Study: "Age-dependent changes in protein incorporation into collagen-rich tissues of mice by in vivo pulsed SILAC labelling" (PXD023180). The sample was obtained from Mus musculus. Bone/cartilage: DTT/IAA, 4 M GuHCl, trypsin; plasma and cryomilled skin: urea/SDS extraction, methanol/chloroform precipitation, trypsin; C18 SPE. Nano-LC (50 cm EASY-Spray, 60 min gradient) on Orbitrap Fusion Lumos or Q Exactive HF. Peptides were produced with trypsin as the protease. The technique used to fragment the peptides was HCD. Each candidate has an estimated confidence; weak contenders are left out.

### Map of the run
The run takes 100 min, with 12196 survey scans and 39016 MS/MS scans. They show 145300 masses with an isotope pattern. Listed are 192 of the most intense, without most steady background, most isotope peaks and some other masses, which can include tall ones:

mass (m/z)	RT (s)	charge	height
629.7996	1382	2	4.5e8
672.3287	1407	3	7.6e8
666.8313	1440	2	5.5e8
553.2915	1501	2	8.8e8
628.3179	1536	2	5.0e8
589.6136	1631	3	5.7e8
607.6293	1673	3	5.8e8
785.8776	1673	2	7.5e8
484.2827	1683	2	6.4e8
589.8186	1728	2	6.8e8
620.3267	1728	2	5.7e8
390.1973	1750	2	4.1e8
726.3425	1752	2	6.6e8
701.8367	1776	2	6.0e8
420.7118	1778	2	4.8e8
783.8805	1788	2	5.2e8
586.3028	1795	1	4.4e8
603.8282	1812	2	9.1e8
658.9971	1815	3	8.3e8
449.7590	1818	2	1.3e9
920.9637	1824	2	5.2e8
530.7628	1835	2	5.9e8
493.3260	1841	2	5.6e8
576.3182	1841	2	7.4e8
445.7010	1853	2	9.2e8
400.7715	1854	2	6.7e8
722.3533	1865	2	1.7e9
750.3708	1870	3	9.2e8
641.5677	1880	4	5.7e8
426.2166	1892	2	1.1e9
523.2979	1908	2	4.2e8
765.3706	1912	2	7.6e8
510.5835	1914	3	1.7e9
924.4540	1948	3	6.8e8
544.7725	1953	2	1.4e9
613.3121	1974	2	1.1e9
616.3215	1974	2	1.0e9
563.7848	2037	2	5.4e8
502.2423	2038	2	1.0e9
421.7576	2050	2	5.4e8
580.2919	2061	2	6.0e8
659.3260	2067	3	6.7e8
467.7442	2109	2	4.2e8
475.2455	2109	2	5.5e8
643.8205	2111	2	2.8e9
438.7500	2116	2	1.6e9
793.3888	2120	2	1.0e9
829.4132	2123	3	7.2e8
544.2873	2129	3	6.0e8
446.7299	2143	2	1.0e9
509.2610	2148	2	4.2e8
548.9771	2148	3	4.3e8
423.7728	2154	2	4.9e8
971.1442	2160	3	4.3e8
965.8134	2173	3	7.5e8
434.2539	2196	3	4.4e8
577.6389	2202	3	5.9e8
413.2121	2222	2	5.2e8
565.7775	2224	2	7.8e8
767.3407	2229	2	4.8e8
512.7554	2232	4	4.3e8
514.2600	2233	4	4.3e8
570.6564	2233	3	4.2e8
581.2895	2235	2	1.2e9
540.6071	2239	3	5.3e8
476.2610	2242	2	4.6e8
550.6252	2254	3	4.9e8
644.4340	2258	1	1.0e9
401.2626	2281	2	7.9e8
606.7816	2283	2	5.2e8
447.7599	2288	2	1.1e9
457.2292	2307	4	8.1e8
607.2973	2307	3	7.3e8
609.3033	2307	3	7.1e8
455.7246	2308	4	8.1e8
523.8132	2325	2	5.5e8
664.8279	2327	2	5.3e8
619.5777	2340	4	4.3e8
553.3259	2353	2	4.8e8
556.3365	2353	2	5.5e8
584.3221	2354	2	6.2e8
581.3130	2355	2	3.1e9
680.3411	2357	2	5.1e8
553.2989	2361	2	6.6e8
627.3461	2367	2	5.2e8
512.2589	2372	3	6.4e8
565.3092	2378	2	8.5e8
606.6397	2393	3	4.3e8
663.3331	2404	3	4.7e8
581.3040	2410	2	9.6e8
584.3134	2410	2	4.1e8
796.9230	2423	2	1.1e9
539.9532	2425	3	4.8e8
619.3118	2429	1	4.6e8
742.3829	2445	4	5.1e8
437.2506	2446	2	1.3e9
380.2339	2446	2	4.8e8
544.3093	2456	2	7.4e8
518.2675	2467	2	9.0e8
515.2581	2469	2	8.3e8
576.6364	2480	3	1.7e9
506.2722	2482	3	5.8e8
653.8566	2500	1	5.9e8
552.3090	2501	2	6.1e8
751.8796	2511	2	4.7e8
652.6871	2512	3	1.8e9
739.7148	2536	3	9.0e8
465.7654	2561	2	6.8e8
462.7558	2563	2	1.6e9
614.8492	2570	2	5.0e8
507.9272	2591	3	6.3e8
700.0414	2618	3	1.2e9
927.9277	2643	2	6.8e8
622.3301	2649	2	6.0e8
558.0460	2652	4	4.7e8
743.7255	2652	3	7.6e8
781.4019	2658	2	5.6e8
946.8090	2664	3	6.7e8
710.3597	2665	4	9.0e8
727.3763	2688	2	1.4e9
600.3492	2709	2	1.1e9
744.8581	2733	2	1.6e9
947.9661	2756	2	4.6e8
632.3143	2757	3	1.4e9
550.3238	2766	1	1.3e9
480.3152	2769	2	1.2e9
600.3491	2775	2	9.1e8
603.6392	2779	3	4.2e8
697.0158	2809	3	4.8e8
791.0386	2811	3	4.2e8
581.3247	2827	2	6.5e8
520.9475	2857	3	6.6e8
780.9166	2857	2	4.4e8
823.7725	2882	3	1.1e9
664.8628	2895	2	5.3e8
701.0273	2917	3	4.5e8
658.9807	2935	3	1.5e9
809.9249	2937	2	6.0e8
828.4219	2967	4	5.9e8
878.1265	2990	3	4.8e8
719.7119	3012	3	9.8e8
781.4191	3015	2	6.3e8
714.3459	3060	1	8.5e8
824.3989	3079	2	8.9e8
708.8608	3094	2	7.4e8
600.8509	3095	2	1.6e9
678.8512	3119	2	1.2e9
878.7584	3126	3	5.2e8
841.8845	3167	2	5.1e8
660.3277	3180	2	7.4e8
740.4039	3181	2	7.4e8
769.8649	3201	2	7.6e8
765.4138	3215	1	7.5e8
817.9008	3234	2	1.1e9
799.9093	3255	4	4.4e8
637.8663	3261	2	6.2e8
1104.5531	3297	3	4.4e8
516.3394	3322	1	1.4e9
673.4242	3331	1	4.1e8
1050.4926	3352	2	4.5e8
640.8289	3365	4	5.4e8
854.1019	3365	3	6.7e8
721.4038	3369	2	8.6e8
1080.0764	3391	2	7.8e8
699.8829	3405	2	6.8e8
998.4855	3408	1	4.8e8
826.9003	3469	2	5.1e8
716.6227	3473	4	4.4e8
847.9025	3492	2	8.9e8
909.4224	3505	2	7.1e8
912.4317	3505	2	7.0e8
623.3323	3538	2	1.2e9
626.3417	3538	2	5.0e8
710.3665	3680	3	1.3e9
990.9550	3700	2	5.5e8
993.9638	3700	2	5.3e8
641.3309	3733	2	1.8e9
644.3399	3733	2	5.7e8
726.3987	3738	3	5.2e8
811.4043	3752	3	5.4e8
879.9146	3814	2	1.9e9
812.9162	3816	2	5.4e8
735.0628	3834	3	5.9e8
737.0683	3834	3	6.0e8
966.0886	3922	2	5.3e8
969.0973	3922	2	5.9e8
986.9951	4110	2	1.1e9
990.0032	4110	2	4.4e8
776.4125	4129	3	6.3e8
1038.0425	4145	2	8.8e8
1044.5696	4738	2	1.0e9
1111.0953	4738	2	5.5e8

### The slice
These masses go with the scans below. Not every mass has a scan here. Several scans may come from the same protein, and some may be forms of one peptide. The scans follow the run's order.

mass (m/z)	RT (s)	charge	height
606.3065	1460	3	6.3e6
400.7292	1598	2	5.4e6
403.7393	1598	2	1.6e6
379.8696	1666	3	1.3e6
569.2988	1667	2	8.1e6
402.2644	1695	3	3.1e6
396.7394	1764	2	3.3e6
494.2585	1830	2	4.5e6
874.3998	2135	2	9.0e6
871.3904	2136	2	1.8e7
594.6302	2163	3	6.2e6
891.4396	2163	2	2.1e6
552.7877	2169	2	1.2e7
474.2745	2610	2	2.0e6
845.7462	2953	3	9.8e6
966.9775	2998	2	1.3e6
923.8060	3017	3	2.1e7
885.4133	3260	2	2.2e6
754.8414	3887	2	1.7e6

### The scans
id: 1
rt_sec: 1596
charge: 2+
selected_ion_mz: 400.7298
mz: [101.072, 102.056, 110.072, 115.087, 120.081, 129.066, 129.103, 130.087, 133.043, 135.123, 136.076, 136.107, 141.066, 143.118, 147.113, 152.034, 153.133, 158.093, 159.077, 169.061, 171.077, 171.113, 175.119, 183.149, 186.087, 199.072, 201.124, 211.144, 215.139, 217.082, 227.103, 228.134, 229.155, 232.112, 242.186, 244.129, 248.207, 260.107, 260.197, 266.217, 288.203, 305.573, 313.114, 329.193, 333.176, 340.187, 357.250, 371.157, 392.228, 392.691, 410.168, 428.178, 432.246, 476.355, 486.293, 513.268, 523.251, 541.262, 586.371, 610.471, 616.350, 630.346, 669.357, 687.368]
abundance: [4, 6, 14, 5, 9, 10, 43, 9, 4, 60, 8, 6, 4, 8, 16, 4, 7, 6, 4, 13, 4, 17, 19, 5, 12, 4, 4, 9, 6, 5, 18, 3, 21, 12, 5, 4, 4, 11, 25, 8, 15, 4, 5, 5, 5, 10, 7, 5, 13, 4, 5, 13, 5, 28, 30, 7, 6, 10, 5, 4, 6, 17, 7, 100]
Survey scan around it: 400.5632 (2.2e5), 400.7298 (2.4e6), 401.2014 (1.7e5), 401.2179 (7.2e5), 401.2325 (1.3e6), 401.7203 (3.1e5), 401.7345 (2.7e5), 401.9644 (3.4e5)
Assignment: IGGSPEIK (confidence 99%)
From: Titin (Ttn, A2ASS6)
Fragment ions:
- 687.368: y7
- 129.103: y1-H2O
- 486.293: y4
- 260.197: y2
- 630.346: y6
- 171.113: b2
- 147.113: y1
- 541.262: b6
- 340.187: int PEI
- 130.087: y1-NH3
- 143.118: a2
- 513.268: a6
- 669.357: y7-H2O
- 523.251: b6-H2O
- 102.056: imm(E)
- 371.157: int GSPE
- 242.186: y2-H2O
- 228.134: b3

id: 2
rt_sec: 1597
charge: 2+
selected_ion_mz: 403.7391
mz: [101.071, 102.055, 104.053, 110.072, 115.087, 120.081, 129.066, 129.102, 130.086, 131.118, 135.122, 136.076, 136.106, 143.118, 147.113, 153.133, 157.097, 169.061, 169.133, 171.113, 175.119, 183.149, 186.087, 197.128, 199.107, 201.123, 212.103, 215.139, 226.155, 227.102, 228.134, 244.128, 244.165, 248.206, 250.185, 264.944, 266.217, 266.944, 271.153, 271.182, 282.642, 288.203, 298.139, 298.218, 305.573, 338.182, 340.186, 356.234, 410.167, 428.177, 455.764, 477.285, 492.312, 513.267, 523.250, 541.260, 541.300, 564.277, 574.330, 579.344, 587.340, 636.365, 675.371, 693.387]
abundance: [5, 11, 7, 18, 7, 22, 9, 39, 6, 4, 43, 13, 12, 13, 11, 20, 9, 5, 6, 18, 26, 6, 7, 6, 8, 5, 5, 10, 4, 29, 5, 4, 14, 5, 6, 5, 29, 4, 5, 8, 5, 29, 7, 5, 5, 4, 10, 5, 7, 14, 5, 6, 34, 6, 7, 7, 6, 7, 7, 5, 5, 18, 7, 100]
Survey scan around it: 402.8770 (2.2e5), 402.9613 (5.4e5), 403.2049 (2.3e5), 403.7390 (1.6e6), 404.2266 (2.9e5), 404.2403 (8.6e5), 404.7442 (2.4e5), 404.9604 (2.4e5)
Compared with scan 1, this peptide measures about 6.02 Da heavier. Shared peaks include that scan's b2, b3 and b6. Moved by the same mass: scan 1's y1 to 153.133, y2 to 266.217, y4 to 492.312, y6 to 636.365, y7 to 693.387.
Assignment: IGGSPEIK[Label:13C(6)] (confidence 99%)
From: Titin (Ttn, A2ASS6)
Fragment ions:
- 693.387: y7
- 135.122: y1-H2O
- 492.312: y4
- 266.217: y2
- 153.133: y1
- 636.365: y6
- 171.113: b2
- 143.118: a2
- 136.106: y1-NH3
- 102.055: imm(E)
- 340.186: int PEI
- 675.371: y7-H2O
- 541.260: b6
- 523.250: b6-H2O
- 513.267: a6
- 248.206: y2-H2O
- 228.134: b3
- 579.344: y5

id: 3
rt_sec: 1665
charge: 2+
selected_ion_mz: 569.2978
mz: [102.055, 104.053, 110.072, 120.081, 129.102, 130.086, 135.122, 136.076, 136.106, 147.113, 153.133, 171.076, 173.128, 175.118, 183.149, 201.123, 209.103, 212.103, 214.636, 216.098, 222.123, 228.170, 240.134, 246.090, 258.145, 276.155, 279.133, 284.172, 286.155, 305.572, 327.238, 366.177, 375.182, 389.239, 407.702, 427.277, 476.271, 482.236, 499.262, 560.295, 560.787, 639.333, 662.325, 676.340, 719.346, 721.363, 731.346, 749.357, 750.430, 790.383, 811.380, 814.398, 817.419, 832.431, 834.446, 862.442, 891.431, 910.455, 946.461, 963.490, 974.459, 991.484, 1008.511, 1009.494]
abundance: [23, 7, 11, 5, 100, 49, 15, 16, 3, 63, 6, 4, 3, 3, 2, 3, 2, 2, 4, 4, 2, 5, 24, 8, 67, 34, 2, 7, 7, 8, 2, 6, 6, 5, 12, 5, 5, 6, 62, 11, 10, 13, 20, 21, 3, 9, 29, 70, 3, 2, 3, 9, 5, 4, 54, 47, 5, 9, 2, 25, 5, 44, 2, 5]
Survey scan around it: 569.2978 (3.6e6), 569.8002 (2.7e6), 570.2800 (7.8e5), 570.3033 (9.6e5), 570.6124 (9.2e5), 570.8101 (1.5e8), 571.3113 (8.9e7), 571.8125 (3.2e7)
Assignment: RLNDYSIEK (confidence 99%)
From: Titin (Ttn, A2ASS6)
Fragment ions:
- 129.102: y1-H2O
- 749.357: b6
- 258.145: y2-H2O
- 147.113: y1
- 499.262: b4
- 834.446: a7
- 130.086: y1-NH3
- 862.442: b7
- 991.484: b8
- 276.155: y2
- 731.346: b6-H2O
- 963.490: a8
- 102.055: imm(E)
- 662.325: b5
- 136.076: imm(Y)
- 639.333: y5
- 560.295: prec-H2O 2+
- 560.787: prec-NH3 2+
- 721.363: a6
- 366.177: b6-H2O 2+
- 375.182: b6 2+
- 482.236: b4-NH3
- 389.239: y3
- 476.271: y4
- 974.459: b8-NH3
- 201.123: int SI
- 173.128: int SI-CO

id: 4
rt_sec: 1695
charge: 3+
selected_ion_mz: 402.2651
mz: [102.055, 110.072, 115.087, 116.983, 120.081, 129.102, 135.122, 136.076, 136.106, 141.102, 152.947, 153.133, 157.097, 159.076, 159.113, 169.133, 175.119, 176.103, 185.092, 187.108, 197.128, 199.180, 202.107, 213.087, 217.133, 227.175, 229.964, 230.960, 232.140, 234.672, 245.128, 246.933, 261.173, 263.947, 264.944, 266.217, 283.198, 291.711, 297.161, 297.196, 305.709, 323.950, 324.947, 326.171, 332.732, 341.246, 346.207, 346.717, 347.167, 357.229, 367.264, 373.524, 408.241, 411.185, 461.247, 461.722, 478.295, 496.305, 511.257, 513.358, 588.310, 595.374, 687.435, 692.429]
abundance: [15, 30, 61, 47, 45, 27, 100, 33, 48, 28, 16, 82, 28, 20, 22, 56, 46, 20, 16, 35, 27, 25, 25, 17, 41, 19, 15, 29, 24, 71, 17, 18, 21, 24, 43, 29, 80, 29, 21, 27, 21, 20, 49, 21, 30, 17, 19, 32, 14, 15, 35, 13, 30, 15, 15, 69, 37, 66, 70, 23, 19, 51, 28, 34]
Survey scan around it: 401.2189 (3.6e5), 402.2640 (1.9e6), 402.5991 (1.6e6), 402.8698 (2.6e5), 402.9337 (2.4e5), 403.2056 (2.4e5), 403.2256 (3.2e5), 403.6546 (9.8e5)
Assignment: K[Label:13C(6)]K[Label:13C(6)]PFPVETLK[Label:13C(6)] (confidence 99%)
From: Titin (Ttn, A2ASS6)
Fragment ions:
- 135.122: b2 2+
- 153.133: y1
- 496.305: y4
- 595.374: y5
- 136.106: y1-NH3
- 120.081: imm(F)
- 478.295: y4-H2O
- 367.264: y3
- 692.429: y6
- 346.717: y6 2+
- 266.217: y2
- 297.196: b5-NH3 2+
- 513.358: b4
- 305.709: b5 2+
- 326.171: int PVE
- 102.055: imm(E)

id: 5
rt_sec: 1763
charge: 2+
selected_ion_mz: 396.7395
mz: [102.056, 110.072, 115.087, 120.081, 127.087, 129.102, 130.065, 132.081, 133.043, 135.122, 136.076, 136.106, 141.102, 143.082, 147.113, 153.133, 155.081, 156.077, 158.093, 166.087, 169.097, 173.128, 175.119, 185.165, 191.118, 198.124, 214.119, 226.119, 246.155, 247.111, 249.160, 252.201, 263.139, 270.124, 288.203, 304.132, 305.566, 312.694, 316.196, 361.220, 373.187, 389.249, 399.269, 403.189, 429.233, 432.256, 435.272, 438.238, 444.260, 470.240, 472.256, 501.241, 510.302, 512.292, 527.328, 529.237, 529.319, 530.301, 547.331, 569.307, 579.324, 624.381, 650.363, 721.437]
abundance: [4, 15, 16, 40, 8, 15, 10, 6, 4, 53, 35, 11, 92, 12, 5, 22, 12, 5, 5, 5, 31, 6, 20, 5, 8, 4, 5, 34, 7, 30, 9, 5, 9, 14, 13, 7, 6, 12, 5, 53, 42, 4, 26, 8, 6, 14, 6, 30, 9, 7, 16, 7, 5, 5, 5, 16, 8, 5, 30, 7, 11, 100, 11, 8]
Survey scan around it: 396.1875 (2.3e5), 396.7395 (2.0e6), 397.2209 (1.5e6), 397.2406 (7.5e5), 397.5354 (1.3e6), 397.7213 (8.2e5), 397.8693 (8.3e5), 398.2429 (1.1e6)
Assignment: APPQFVK[Label:13C(6)] (confidence 99%)
From: Titin (Ttn, A2ASS6)
Fragment ions:
- 624.381: y5
- 141.102: a2
- 361.220: y6 2+
- 135.122: y1-H2O
- 373.187: int PQF
- 120.081: imm(F)
- 169.097: b2
- 399.269: y3
- 153.133: y1
- 472.256: int PQFV
- 312.694: y5 2+
- 136.106: y1-NH3
- 721.437: y6
- 569.307: int PPQFV
- 470.240: int PPQF
- 510.302: y4-NH3
- 252.201: y2
- 527.328: y4

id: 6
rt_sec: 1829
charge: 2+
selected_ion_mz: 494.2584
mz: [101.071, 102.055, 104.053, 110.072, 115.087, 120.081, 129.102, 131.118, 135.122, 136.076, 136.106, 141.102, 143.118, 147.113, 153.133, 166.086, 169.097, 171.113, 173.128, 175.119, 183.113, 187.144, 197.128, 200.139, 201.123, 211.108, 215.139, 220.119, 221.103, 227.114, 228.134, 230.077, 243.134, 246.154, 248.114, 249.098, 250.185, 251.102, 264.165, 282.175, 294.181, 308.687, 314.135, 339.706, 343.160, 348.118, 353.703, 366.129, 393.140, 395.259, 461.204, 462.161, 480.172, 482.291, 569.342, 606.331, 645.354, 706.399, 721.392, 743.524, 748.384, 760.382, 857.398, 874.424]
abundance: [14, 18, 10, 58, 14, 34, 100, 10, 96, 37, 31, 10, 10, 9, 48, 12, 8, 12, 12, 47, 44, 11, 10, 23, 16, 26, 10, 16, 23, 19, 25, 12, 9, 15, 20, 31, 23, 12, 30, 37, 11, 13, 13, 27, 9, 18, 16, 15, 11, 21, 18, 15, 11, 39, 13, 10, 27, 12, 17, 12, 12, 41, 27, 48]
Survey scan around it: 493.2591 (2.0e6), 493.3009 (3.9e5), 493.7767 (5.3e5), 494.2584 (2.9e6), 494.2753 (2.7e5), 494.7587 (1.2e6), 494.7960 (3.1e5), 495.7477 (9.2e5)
Assignment: LNDYSIEK[Label:13C(6)] (confidence 99%)
From: Titin (Ttn, A2ASS6)
Fragment ions:
- 135.122: y1-H2O
- 874.424: y7
- 153.133: y1
- 760.382: y6
- 482.291: y4
- 136.076: imm(Y)
- 282.175: y2
- 136.106: y1-NH3
- 264.165: y2-H2O
- 857.398: y7-NH3
- 645.354: y5
- 211.108: b2-NH3
- 228.134: b2
- 200.139: a2
- 395.259: y3
- 102.055: imm(E)
- 348.118: int DYS-H2O
- 366.129: int DYS
- 480.172: int NDYS
- 393.140: int NDY
- 343.160: b3

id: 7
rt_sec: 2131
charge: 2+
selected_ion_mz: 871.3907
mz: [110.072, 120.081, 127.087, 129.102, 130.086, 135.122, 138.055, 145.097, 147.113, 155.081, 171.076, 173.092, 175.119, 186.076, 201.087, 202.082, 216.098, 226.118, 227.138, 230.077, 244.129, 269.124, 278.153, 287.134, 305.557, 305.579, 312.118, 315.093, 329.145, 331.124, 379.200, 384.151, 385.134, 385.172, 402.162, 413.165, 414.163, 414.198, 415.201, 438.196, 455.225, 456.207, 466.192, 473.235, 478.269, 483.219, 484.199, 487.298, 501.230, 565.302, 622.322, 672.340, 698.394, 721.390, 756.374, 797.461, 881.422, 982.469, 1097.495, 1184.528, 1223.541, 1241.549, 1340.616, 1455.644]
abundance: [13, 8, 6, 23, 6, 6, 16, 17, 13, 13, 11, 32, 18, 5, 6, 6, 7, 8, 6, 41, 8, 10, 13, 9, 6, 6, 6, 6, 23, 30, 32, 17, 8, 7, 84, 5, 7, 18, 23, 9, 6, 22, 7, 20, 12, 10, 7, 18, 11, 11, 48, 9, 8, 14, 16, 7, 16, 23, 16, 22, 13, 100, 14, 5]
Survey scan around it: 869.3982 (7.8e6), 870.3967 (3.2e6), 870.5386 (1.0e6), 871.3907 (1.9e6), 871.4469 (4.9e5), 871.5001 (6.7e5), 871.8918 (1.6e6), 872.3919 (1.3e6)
Assignment: ATNDVGSDTC[Carbamidomethyl]VGSVTMK (confidence 99%)
From: Titin (Ttn, A2ASS6)
Fragment ions:
- 1241.549: y12
- 402.162: b4
- 622.322: y6
- 230.077: int ND
- 379.200: y3
- 173.092: b2
- 331.124: int TND
- 982.469: y9
- 329.145: int NDV
- 129.102: y1-H2O
- 1184.528: y11
- 473.235: a5
- 384.151: b4-H2O
- 145.097: a2
- 1097.495: y10
- 881.422: y8
- 721.390: y7
- 1340.616: y13
- 155.081: b2-H2O
- 278.153: y2
- 1223.541: y12-H2O
- 147.113: y1
- 478.269: y4
- 501.230: b5
- 565.302: y5
- 483.219: b5-H2O
- 269.124: b3-H2O
- 287.134: b3
- 385.134: b4-NH3
- 244.129: int VGS
- 226.118: int VGS-H2O
- 216.098: int TN
- 484.199: b5-NH3
- 130.086: y1-NH3
- 202.082: int ND-CO
- 1455.644: y14

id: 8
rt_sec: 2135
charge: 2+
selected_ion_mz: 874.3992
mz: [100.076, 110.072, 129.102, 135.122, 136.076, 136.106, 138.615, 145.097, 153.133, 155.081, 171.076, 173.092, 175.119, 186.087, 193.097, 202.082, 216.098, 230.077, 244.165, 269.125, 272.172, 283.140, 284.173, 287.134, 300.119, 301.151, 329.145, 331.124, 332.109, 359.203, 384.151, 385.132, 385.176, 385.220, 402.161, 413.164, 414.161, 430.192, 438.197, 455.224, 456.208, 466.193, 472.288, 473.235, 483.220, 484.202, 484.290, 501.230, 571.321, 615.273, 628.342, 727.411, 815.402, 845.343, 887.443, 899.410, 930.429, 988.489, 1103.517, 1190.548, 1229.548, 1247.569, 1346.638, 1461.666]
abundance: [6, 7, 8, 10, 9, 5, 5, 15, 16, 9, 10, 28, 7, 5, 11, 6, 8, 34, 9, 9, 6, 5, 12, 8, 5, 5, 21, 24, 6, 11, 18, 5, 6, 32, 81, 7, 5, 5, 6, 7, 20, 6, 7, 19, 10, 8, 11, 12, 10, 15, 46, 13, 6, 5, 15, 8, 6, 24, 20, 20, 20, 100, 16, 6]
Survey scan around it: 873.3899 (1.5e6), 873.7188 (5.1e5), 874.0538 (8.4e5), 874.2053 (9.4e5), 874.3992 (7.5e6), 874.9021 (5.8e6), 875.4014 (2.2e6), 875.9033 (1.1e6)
Compared with scan 7, this peptide measures about 6.02 Da heavier. Shared peaks include that scan's b2, b3, b4 and b5. Moved by the same mass: that scan's y1 to 153.133, y2 to 284.173, y3 to 385.220, y4 to 484.290, y5 to 571.321.
Assignment: ATNDVGSDTC[Carbamidomethyl]VGSVTMK[Label:13C(6)] (confidence 99%)
From: Titin (Ttn, A2ASS6)
Fragment ions:
- 1247.569: y12
- 402.161: b4
- 628.342: y6
- 230.077: int ND
- 385.220: y3
- 173.092: b2
- 331.124: int TND
- 988.489: y9
- 329.145: int NDV
- 1190.548: y11
- 1229.548: y12-H2O
- 1103.517: y10
- 473.235: a5
- 384.151: b4-H2O
- 1346.638: y13
- 153.133: y1
- 145.097: a2
- 887.443: y8
- 727.411: y7
- 284.173: y2
- 501.230: b5
- 484.290: y4
- 135.122: y1-H2O
- 571.321: y5
- 483.220: b5-H2O
- 155.081: b2-H2O
- 269.125: b3-H2O
- 287.134: b3
- 216.098: int TN
- 484.202: b5-NH3
- 1461.666: y14
- 202.082: int ND-CO
- 385.132: b4-NH3
- 136.106: y1-NH3
- 430.192: int TNDV

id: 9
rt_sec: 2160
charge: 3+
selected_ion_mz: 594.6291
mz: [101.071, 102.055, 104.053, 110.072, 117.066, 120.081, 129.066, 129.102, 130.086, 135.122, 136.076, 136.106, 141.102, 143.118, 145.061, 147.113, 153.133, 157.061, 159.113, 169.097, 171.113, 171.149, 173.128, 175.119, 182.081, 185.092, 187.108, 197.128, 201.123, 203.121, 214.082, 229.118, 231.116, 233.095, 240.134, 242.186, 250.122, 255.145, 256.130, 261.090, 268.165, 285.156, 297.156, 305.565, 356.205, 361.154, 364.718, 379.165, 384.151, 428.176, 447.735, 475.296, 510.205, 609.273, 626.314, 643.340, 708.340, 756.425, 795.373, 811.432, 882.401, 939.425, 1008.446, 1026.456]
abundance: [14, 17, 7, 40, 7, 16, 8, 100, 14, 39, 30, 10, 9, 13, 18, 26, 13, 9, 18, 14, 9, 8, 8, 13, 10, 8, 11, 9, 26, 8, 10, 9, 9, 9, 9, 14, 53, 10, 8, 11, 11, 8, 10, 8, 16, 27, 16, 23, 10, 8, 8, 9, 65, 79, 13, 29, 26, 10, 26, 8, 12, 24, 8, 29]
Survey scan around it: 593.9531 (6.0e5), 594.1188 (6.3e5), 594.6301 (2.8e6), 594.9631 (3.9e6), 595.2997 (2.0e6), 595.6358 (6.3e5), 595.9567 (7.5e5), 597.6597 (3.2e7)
Assignment: LKETNGLSGSSVVMECK (confidence 99%)
From: Titin (Ttn, A2ASS6)
Fragment ions:
- 129.102: y1-H2O
- 609.273: y5
- 510.205: y4
- 250.122: y2
- 1026.456: y10
- 643.340: b6
- 361.154: y3-H2O
- 147.113: y1
- 201.123: int LS
- 708.340: y6
- 795.373: y7
- 939.425: y9
- 379.165: y3
- 145.061: int SG
- 159.113: int SV-CO
- 102.055: imm(E)
- 130.086: y1-NH3
- 169.097: int SV-H2O
- 242.186: b2
- 143.118: int GL-CO
- 626.314: b6-NH3
- 882.401: y8
- 261.090: int ME
- 187.108: int SV
- 756.425: b7
- 231.116: int VM
- 171.113: int GL
- 233.095: y2-NH3
- 173.128: int LS-CO
- 285.156: int NGL
- 203.121: int VM-CO
- 1008.446: y10-H2O
- 117.066: int SG-CO
- 104.053: imm(M)

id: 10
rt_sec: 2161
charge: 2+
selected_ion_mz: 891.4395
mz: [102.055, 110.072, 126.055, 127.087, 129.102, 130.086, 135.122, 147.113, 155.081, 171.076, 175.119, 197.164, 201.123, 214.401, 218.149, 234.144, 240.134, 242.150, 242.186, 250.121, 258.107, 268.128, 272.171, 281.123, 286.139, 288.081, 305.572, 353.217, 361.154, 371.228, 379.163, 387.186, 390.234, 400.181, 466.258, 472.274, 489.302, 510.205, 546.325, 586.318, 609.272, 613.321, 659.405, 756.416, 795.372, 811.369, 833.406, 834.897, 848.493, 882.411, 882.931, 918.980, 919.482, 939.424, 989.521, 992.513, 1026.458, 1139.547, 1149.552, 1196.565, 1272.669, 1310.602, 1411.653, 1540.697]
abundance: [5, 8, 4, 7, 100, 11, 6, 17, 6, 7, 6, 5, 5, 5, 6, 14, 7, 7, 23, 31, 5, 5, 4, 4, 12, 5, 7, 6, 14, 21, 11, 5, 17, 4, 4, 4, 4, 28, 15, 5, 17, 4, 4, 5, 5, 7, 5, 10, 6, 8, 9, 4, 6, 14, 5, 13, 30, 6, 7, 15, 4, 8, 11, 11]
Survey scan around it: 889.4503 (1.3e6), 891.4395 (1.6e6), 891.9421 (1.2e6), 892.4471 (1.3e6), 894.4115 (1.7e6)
Same neutral mass as scan 9, at another charge and at about the same time. Recurring here: that scan's y2, y3, y4, y5, y7, y8, y9 and y10.
Assignment: LKETNGLSGSSVVMECK (confidence 99%)
From: Titin (Ttn, A2ASS6)
Fragment ions:
- 129.102: y1-H2O
- 250.121: y2
- 1026.458: y10
- 510.205: y4
- 242.186: b2
- 371.228: b3
- 609.272: y5
- 147.113: y1
- 1196.565: y12
- 939.424: y9
- 361.154: y3-H2O
- 1411.653: y14
- 379.163: y3
- 1540.697: y15
- 130.086: y1-NH3
- 834.897: y16 2+
- 882.931: prec-NH3 2+
- 882.411: y8
- 1310.602: y13
- 353.217: b3-H2O
- 1139.547: y11
- 795.372: y7
- 756.416: b7
- 201.123: int LS
- 102.055: imm(E)
- 586.318: b5
- 472.274: b4
- 1272.669: b13

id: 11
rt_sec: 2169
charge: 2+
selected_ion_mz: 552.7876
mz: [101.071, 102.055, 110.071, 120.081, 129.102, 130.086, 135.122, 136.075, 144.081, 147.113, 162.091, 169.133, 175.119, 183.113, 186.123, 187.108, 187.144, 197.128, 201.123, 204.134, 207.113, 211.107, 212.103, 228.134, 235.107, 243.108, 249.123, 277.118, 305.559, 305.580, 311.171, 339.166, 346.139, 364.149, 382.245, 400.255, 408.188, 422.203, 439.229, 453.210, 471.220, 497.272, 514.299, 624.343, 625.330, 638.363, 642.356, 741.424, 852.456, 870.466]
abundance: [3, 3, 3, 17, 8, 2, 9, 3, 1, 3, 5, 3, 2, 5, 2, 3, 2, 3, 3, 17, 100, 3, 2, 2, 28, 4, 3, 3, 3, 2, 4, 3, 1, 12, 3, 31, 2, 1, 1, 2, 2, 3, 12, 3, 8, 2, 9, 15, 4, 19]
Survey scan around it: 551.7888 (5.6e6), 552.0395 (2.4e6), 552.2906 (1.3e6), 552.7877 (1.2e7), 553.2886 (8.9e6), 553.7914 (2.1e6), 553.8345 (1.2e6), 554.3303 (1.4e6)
Assignment: SFEVQNPVGK (confidence 99%)
From: Titin (Ttn, A2ASS6)
Fragment ions:
- 207.113: a2
- 400.255: y4
- 235.107: b2
- 870.466: y8
- 120.081: imm(F)
- 204.134: y2
- 741.424: y7
- 364.149: b3
- 514.299: y5
- 642.356: y6
- 625.330: y6-NH3
- 129.102: y1-H2O
- 311.171: int NPV
- 243.108: int QN
- 852.456: y8-H2O
- 101.071: imm(Q)
- 277.118: int FE
- 249.123: int FE-CO
- 382.245: y4-H2O
- 169.133: int PV-CO
- 187.108: y2-NH3
- 102.055: imm(E)
- 147.113: y1
- 497.272: y5-NH3
- 197.128: int PV
- 212.103: int NP
- 471.220: int EVQN
- 186.123: y2-H2O
- 228.134: int VQ
- 130.086: y1-NH3
- 346.139: b3-H2O
- 439.229: int VQNP

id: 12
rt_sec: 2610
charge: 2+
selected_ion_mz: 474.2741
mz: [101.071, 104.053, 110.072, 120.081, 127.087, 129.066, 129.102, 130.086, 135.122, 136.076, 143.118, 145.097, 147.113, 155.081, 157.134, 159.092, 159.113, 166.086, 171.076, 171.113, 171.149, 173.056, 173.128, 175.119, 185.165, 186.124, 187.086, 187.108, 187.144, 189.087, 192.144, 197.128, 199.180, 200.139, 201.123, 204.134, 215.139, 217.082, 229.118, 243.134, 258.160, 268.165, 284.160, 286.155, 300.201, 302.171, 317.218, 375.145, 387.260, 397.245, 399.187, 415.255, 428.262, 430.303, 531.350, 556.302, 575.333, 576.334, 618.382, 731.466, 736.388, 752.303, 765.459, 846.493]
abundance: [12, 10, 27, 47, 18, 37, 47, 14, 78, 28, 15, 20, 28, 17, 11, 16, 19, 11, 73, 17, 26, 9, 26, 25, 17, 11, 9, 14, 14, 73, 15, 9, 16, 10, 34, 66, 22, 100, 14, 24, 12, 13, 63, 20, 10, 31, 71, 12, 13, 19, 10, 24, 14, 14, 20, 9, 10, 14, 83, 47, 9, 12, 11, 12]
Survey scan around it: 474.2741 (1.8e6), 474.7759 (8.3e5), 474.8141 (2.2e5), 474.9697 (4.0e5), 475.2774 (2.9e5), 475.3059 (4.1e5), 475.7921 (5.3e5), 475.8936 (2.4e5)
Assignment: TDISTIIGK (confidence 99%)
From: Titin (Ttn, A2ASS6)
Fragment ions:
- 217.082: b2
- 618.382: y6
- 189.087: a2
- 317.218: y3
- 204.134: y2
- 731.466: y7
- 129.102: y1-H2O
- 302.171: a3
- 147.113: y1
- 415.255: int ISTI
- 531.350: y5
- 430.303: y4
- 130.086: y1-NH3
- 187.108: y2-NH3
- 846.493: y8
- 186.124: y2-H2O
- 399.187: b4-H2O

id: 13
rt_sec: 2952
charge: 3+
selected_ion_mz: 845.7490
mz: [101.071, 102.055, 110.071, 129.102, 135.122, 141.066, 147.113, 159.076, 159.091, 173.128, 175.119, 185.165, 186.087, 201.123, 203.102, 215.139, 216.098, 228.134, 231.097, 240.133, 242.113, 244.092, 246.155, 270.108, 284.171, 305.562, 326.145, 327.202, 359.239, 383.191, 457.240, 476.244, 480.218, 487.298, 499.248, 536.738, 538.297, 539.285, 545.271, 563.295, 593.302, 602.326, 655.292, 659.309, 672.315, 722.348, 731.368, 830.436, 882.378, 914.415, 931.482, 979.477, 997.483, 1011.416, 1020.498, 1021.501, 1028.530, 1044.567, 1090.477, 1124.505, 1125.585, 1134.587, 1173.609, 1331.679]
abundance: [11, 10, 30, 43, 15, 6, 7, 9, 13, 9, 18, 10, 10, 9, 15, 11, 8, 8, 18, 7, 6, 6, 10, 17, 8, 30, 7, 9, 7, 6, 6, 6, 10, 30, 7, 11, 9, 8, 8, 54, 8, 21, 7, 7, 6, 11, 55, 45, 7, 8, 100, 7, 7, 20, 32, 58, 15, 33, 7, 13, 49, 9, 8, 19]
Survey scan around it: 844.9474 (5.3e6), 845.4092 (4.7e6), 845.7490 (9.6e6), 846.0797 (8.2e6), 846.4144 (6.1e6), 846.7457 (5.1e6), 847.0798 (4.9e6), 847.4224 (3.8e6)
Assignment: GADVHLEC[Carbamidomethyl]ELQGTPPFQVSWHK (confidence 90%)
From: Titin (Ttn, A2ASS6)
Fragment ions:
- 931.482: y7
- 563.295: y9 2+
- 1125.585: y9
- 129.102: y1-H2O
- 110.071: imm(H)
- 1011.416: b9
- 1028.530: y8
- 159.091: imm(W)
- 1124.505: b10
- 101.071: a2
- 722.348: b7
- 480.218: b5
- 102.055: imm(E)
- 284.171: y2
- 216.098: a3
- 593.302: b6
- 655.292: b12 2+
- 882.378: b8
- 147.113: y1
- 457.240: y7-H2O 2+
- 244.092: b3

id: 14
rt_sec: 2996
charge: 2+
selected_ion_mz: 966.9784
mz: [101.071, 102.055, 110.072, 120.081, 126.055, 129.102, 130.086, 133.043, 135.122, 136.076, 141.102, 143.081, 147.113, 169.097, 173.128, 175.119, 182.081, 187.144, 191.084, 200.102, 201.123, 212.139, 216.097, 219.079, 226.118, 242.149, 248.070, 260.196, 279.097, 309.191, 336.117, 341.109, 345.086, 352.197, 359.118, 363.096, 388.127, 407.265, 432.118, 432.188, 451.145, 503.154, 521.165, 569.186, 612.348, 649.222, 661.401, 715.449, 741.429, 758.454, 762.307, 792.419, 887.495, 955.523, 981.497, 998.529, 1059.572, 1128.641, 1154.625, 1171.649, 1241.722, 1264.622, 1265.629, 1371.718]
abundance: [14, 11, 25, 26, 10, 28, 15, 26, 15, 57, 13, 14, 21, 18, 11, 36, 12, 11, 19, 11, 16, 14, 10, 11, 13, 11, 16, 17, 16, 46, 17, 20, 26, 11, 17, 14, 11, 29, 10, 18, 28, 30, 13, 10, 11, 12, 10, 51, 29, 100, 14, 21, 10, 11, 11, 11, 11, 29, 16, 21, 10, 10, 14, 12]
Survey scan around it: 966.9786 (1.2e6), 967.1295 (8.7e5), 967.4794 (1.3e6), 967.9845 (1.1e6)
Assignment: DSC[Carbamidomethyl]SAQLGVQEPPR[Deamidated]FIK (confidence 90%)
From: Titin (Ttn, A2ASS6)
Fragment ions:
- 758.454: y6
- 503.154: b5-H2O
- 407.265: y3
- 741.429: y6-NH3
- 129.102: y1-H2O
- 133.043: imm(C(cam))
- 345.086: b3-H2O
- 120.081: imm(F)
- 147.113: y1
- 1171.649: y10
- 260.196: y2
- 1154.625: y10-NH3
- 130.086: y1-NH3
- 363.096: b3
- 762.307: b7
- 101.071: imm(Q)
- 521.165: b5
- 649.222: b6
- 612.348: int PPR[Deamidated]FI
- 998.529: y8-NH3
- 352.197: int PPR[Deamidated]
- 102.055: imm(E)
- 432.118: b4-H2O
- 887.495: y7
- 661.401: y5

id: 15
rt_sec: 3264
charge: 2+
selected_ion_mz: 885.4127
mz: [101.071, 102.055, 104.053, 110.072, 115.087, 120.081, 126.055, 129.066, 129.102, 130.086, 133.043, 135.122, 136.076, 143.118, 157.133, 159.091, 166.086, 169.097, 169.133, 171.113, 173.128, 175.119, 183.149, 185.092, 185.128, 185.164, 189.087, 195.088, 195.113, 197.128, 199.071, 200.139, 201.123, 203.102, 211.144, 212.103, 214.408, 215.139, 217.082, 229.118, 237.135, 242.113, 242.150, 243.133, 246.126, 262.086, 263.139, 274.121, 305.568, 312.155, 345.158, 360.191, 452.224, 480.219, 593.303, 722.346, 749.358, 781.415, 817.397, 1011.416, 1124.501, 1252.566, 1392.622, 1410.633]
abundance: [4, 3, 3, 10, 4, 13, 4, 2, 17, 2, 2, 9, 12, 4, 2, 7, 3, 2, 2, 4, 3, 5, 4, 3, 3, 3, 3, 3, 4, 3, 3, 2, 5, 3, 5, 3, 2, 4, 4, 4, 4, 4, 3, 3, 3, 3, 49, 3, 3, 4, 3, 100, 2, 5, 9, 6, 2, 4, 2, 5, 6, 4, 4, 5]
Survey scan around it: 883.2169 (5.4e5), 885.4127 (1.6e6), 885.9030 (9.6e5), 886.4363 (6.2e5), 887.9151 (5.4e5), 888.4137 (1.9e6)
Compared with scan 13, the neutral mass is about 765.41 Da lighter. Shared peaks include that scan's b5, b6, b7, b9 and b10.
Assignment: GADVHLEC[Carbamidomethyl]ELQGTPPF (confidence 99%)
From: Titin (Ttn, A2ASS6)
Fragment ions:
- 360.191: y3
- 263.139: y2
- 120.081: imm(F)
- 110.072: imm(H)
- 593.303: b6
- 1124.501: b10
- 722.346: b7
- 1011.416: b9
- 1410.633: b13
- 480.219: b5
- 215.139: int LE-CO
- 101.071: a2
- 1252.566: b11
- 1392.622: b13-H2O
- 195.113: int PP
- 237.135: int VH
- 243.133: int LE
- 102.055: imm(E)
- 242.150: int LQ
- 166.086: y1
- 452.224: a5
- 133.043: imm(C(cam))
- 129.066: b2

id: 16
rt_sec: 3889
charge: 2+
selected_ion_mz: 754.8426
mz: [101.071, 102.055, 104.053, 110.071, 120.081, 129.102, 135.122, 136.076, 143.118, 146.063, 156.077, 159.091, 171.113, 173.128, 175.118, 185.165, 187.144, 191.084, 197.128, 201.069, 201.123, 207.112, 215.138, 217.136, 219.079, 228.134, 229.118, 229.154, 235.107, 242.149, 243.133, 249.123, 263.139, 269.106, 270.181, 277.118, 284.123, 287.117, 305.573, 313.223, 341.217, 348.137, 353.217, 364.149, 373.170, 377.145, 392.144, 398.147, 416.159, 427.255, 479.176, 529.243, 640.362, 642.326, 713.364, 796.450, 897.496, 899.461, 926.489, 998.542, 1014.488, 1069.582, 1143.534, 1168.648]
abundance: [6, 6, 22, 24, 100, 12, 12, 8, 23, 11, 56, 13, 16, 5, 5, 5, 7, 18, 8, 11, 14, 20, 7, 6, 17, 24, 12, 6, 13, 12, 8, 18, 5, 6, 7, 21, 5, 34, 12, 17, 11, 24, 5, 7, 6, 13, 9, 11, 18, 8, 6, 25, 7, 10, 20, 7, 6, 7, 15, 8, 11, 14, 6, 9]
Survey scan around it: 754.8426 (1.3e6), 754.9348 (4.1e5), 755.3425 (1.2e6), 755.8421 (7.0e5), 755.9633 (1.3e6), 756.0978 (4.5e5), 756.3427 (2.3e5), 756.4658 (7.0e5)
Assignment: MSFEDSVAILEMH (confidence 99%)
From: Titin (Ttn, A2ASS6)
Fragment ions:
- 120.081: imm(F)
- 156.077: y1
- 287.117: y2
- 529.243: y4
- 110.071: imm(H)
- 348.137: b3-H2O
- 143.118: int VA-CO
- 104.053: imm(M)
- 277.118: int FE
- 713.364: y6
- 207.112: int SF-CO
- 416.159: y3
- 191.084: a2
- 249.123: int FE-CO
- 219.079: b2
- 171.113: int VA
- 235.107: int SF
- 201.069: b2-H2O
- 398.147: y3-H2O
- 1014.488: y9
- 642.326: y5
- 392.144: int FED
- 427.255: int AILE
- 243.133: int LE
- 899.461: y8
- 215.138: int LE-CO
- 364.149: int SFE
- 479.176: int SFED
- 269.106: y2-H2O
- 102.055: imm(E)
- 1143.534: y10
- 373.170: int DSVA

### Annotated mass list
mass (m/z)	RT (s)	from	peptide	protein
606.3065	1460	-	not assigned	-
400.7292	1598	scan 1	IGGSPEIK	Ttn
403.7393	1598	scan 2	IGGSPEIK[Label:13C(6)]	Ttn
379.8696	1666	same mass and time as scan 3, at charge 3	RLNDYSIEK	Ttn
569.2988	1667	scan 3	RLNDYSIEK	Ttn
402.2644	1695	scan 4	K[Label:13C(6)]K[Label:13C(6)]PFPVETLK[Label:13C(6)]	Ttn
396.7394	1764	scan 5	APPQFVK[Label:13C(6)]	Ttn
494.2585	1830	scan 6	LNDYSIEK[Label:13C(6)]	Ttn
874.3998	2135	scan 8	ATNDVGSDTC[Carbamidomethyl]VGSVTMK[Label:13C(6)]	Ttn
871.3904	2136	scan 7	ATNDVGSDTC[Carbamidomethyl]VGSVTMK	Ttn
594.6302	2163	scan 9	LKETNGLSGSSVVMECK	Ttn
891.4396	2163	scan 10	LKETNGLSGSSVVMECK	Ttn
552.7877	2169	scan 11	SFEVQNPVGK	Ttn
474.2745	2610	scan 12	TDISTIIGK	Ttn
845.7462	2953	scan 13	GADVHLEC[Carbamidomethyl]ELQGTPPFQVSWHK	Ttn
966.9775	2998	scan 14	DSC[Carbamidomethyl]SAQLGVQEPPR[Deamidated]FIK	Ttn
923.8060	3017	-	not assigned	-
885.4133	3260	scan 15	GADVHLEC[Carbamidomethyl]ELQGTPPF	Ttn
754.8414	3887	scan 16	MSFEDSVAILEMH	Ttn

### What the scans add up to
- Scans 1, 2, 3, 4, 5, 6, 7, 8, 9, 10, 11, 12, 13, 14, 15 and 16: 13 peptides of Titin (Ttn, A2ASS6). These scans cover residues 8181-8197, 8217-8224, 8242-8254, 8291-8322, 8361-8384, 8387-8395, 8545-8554, 8576-8592 and 8761-8769 of its 35213 residues.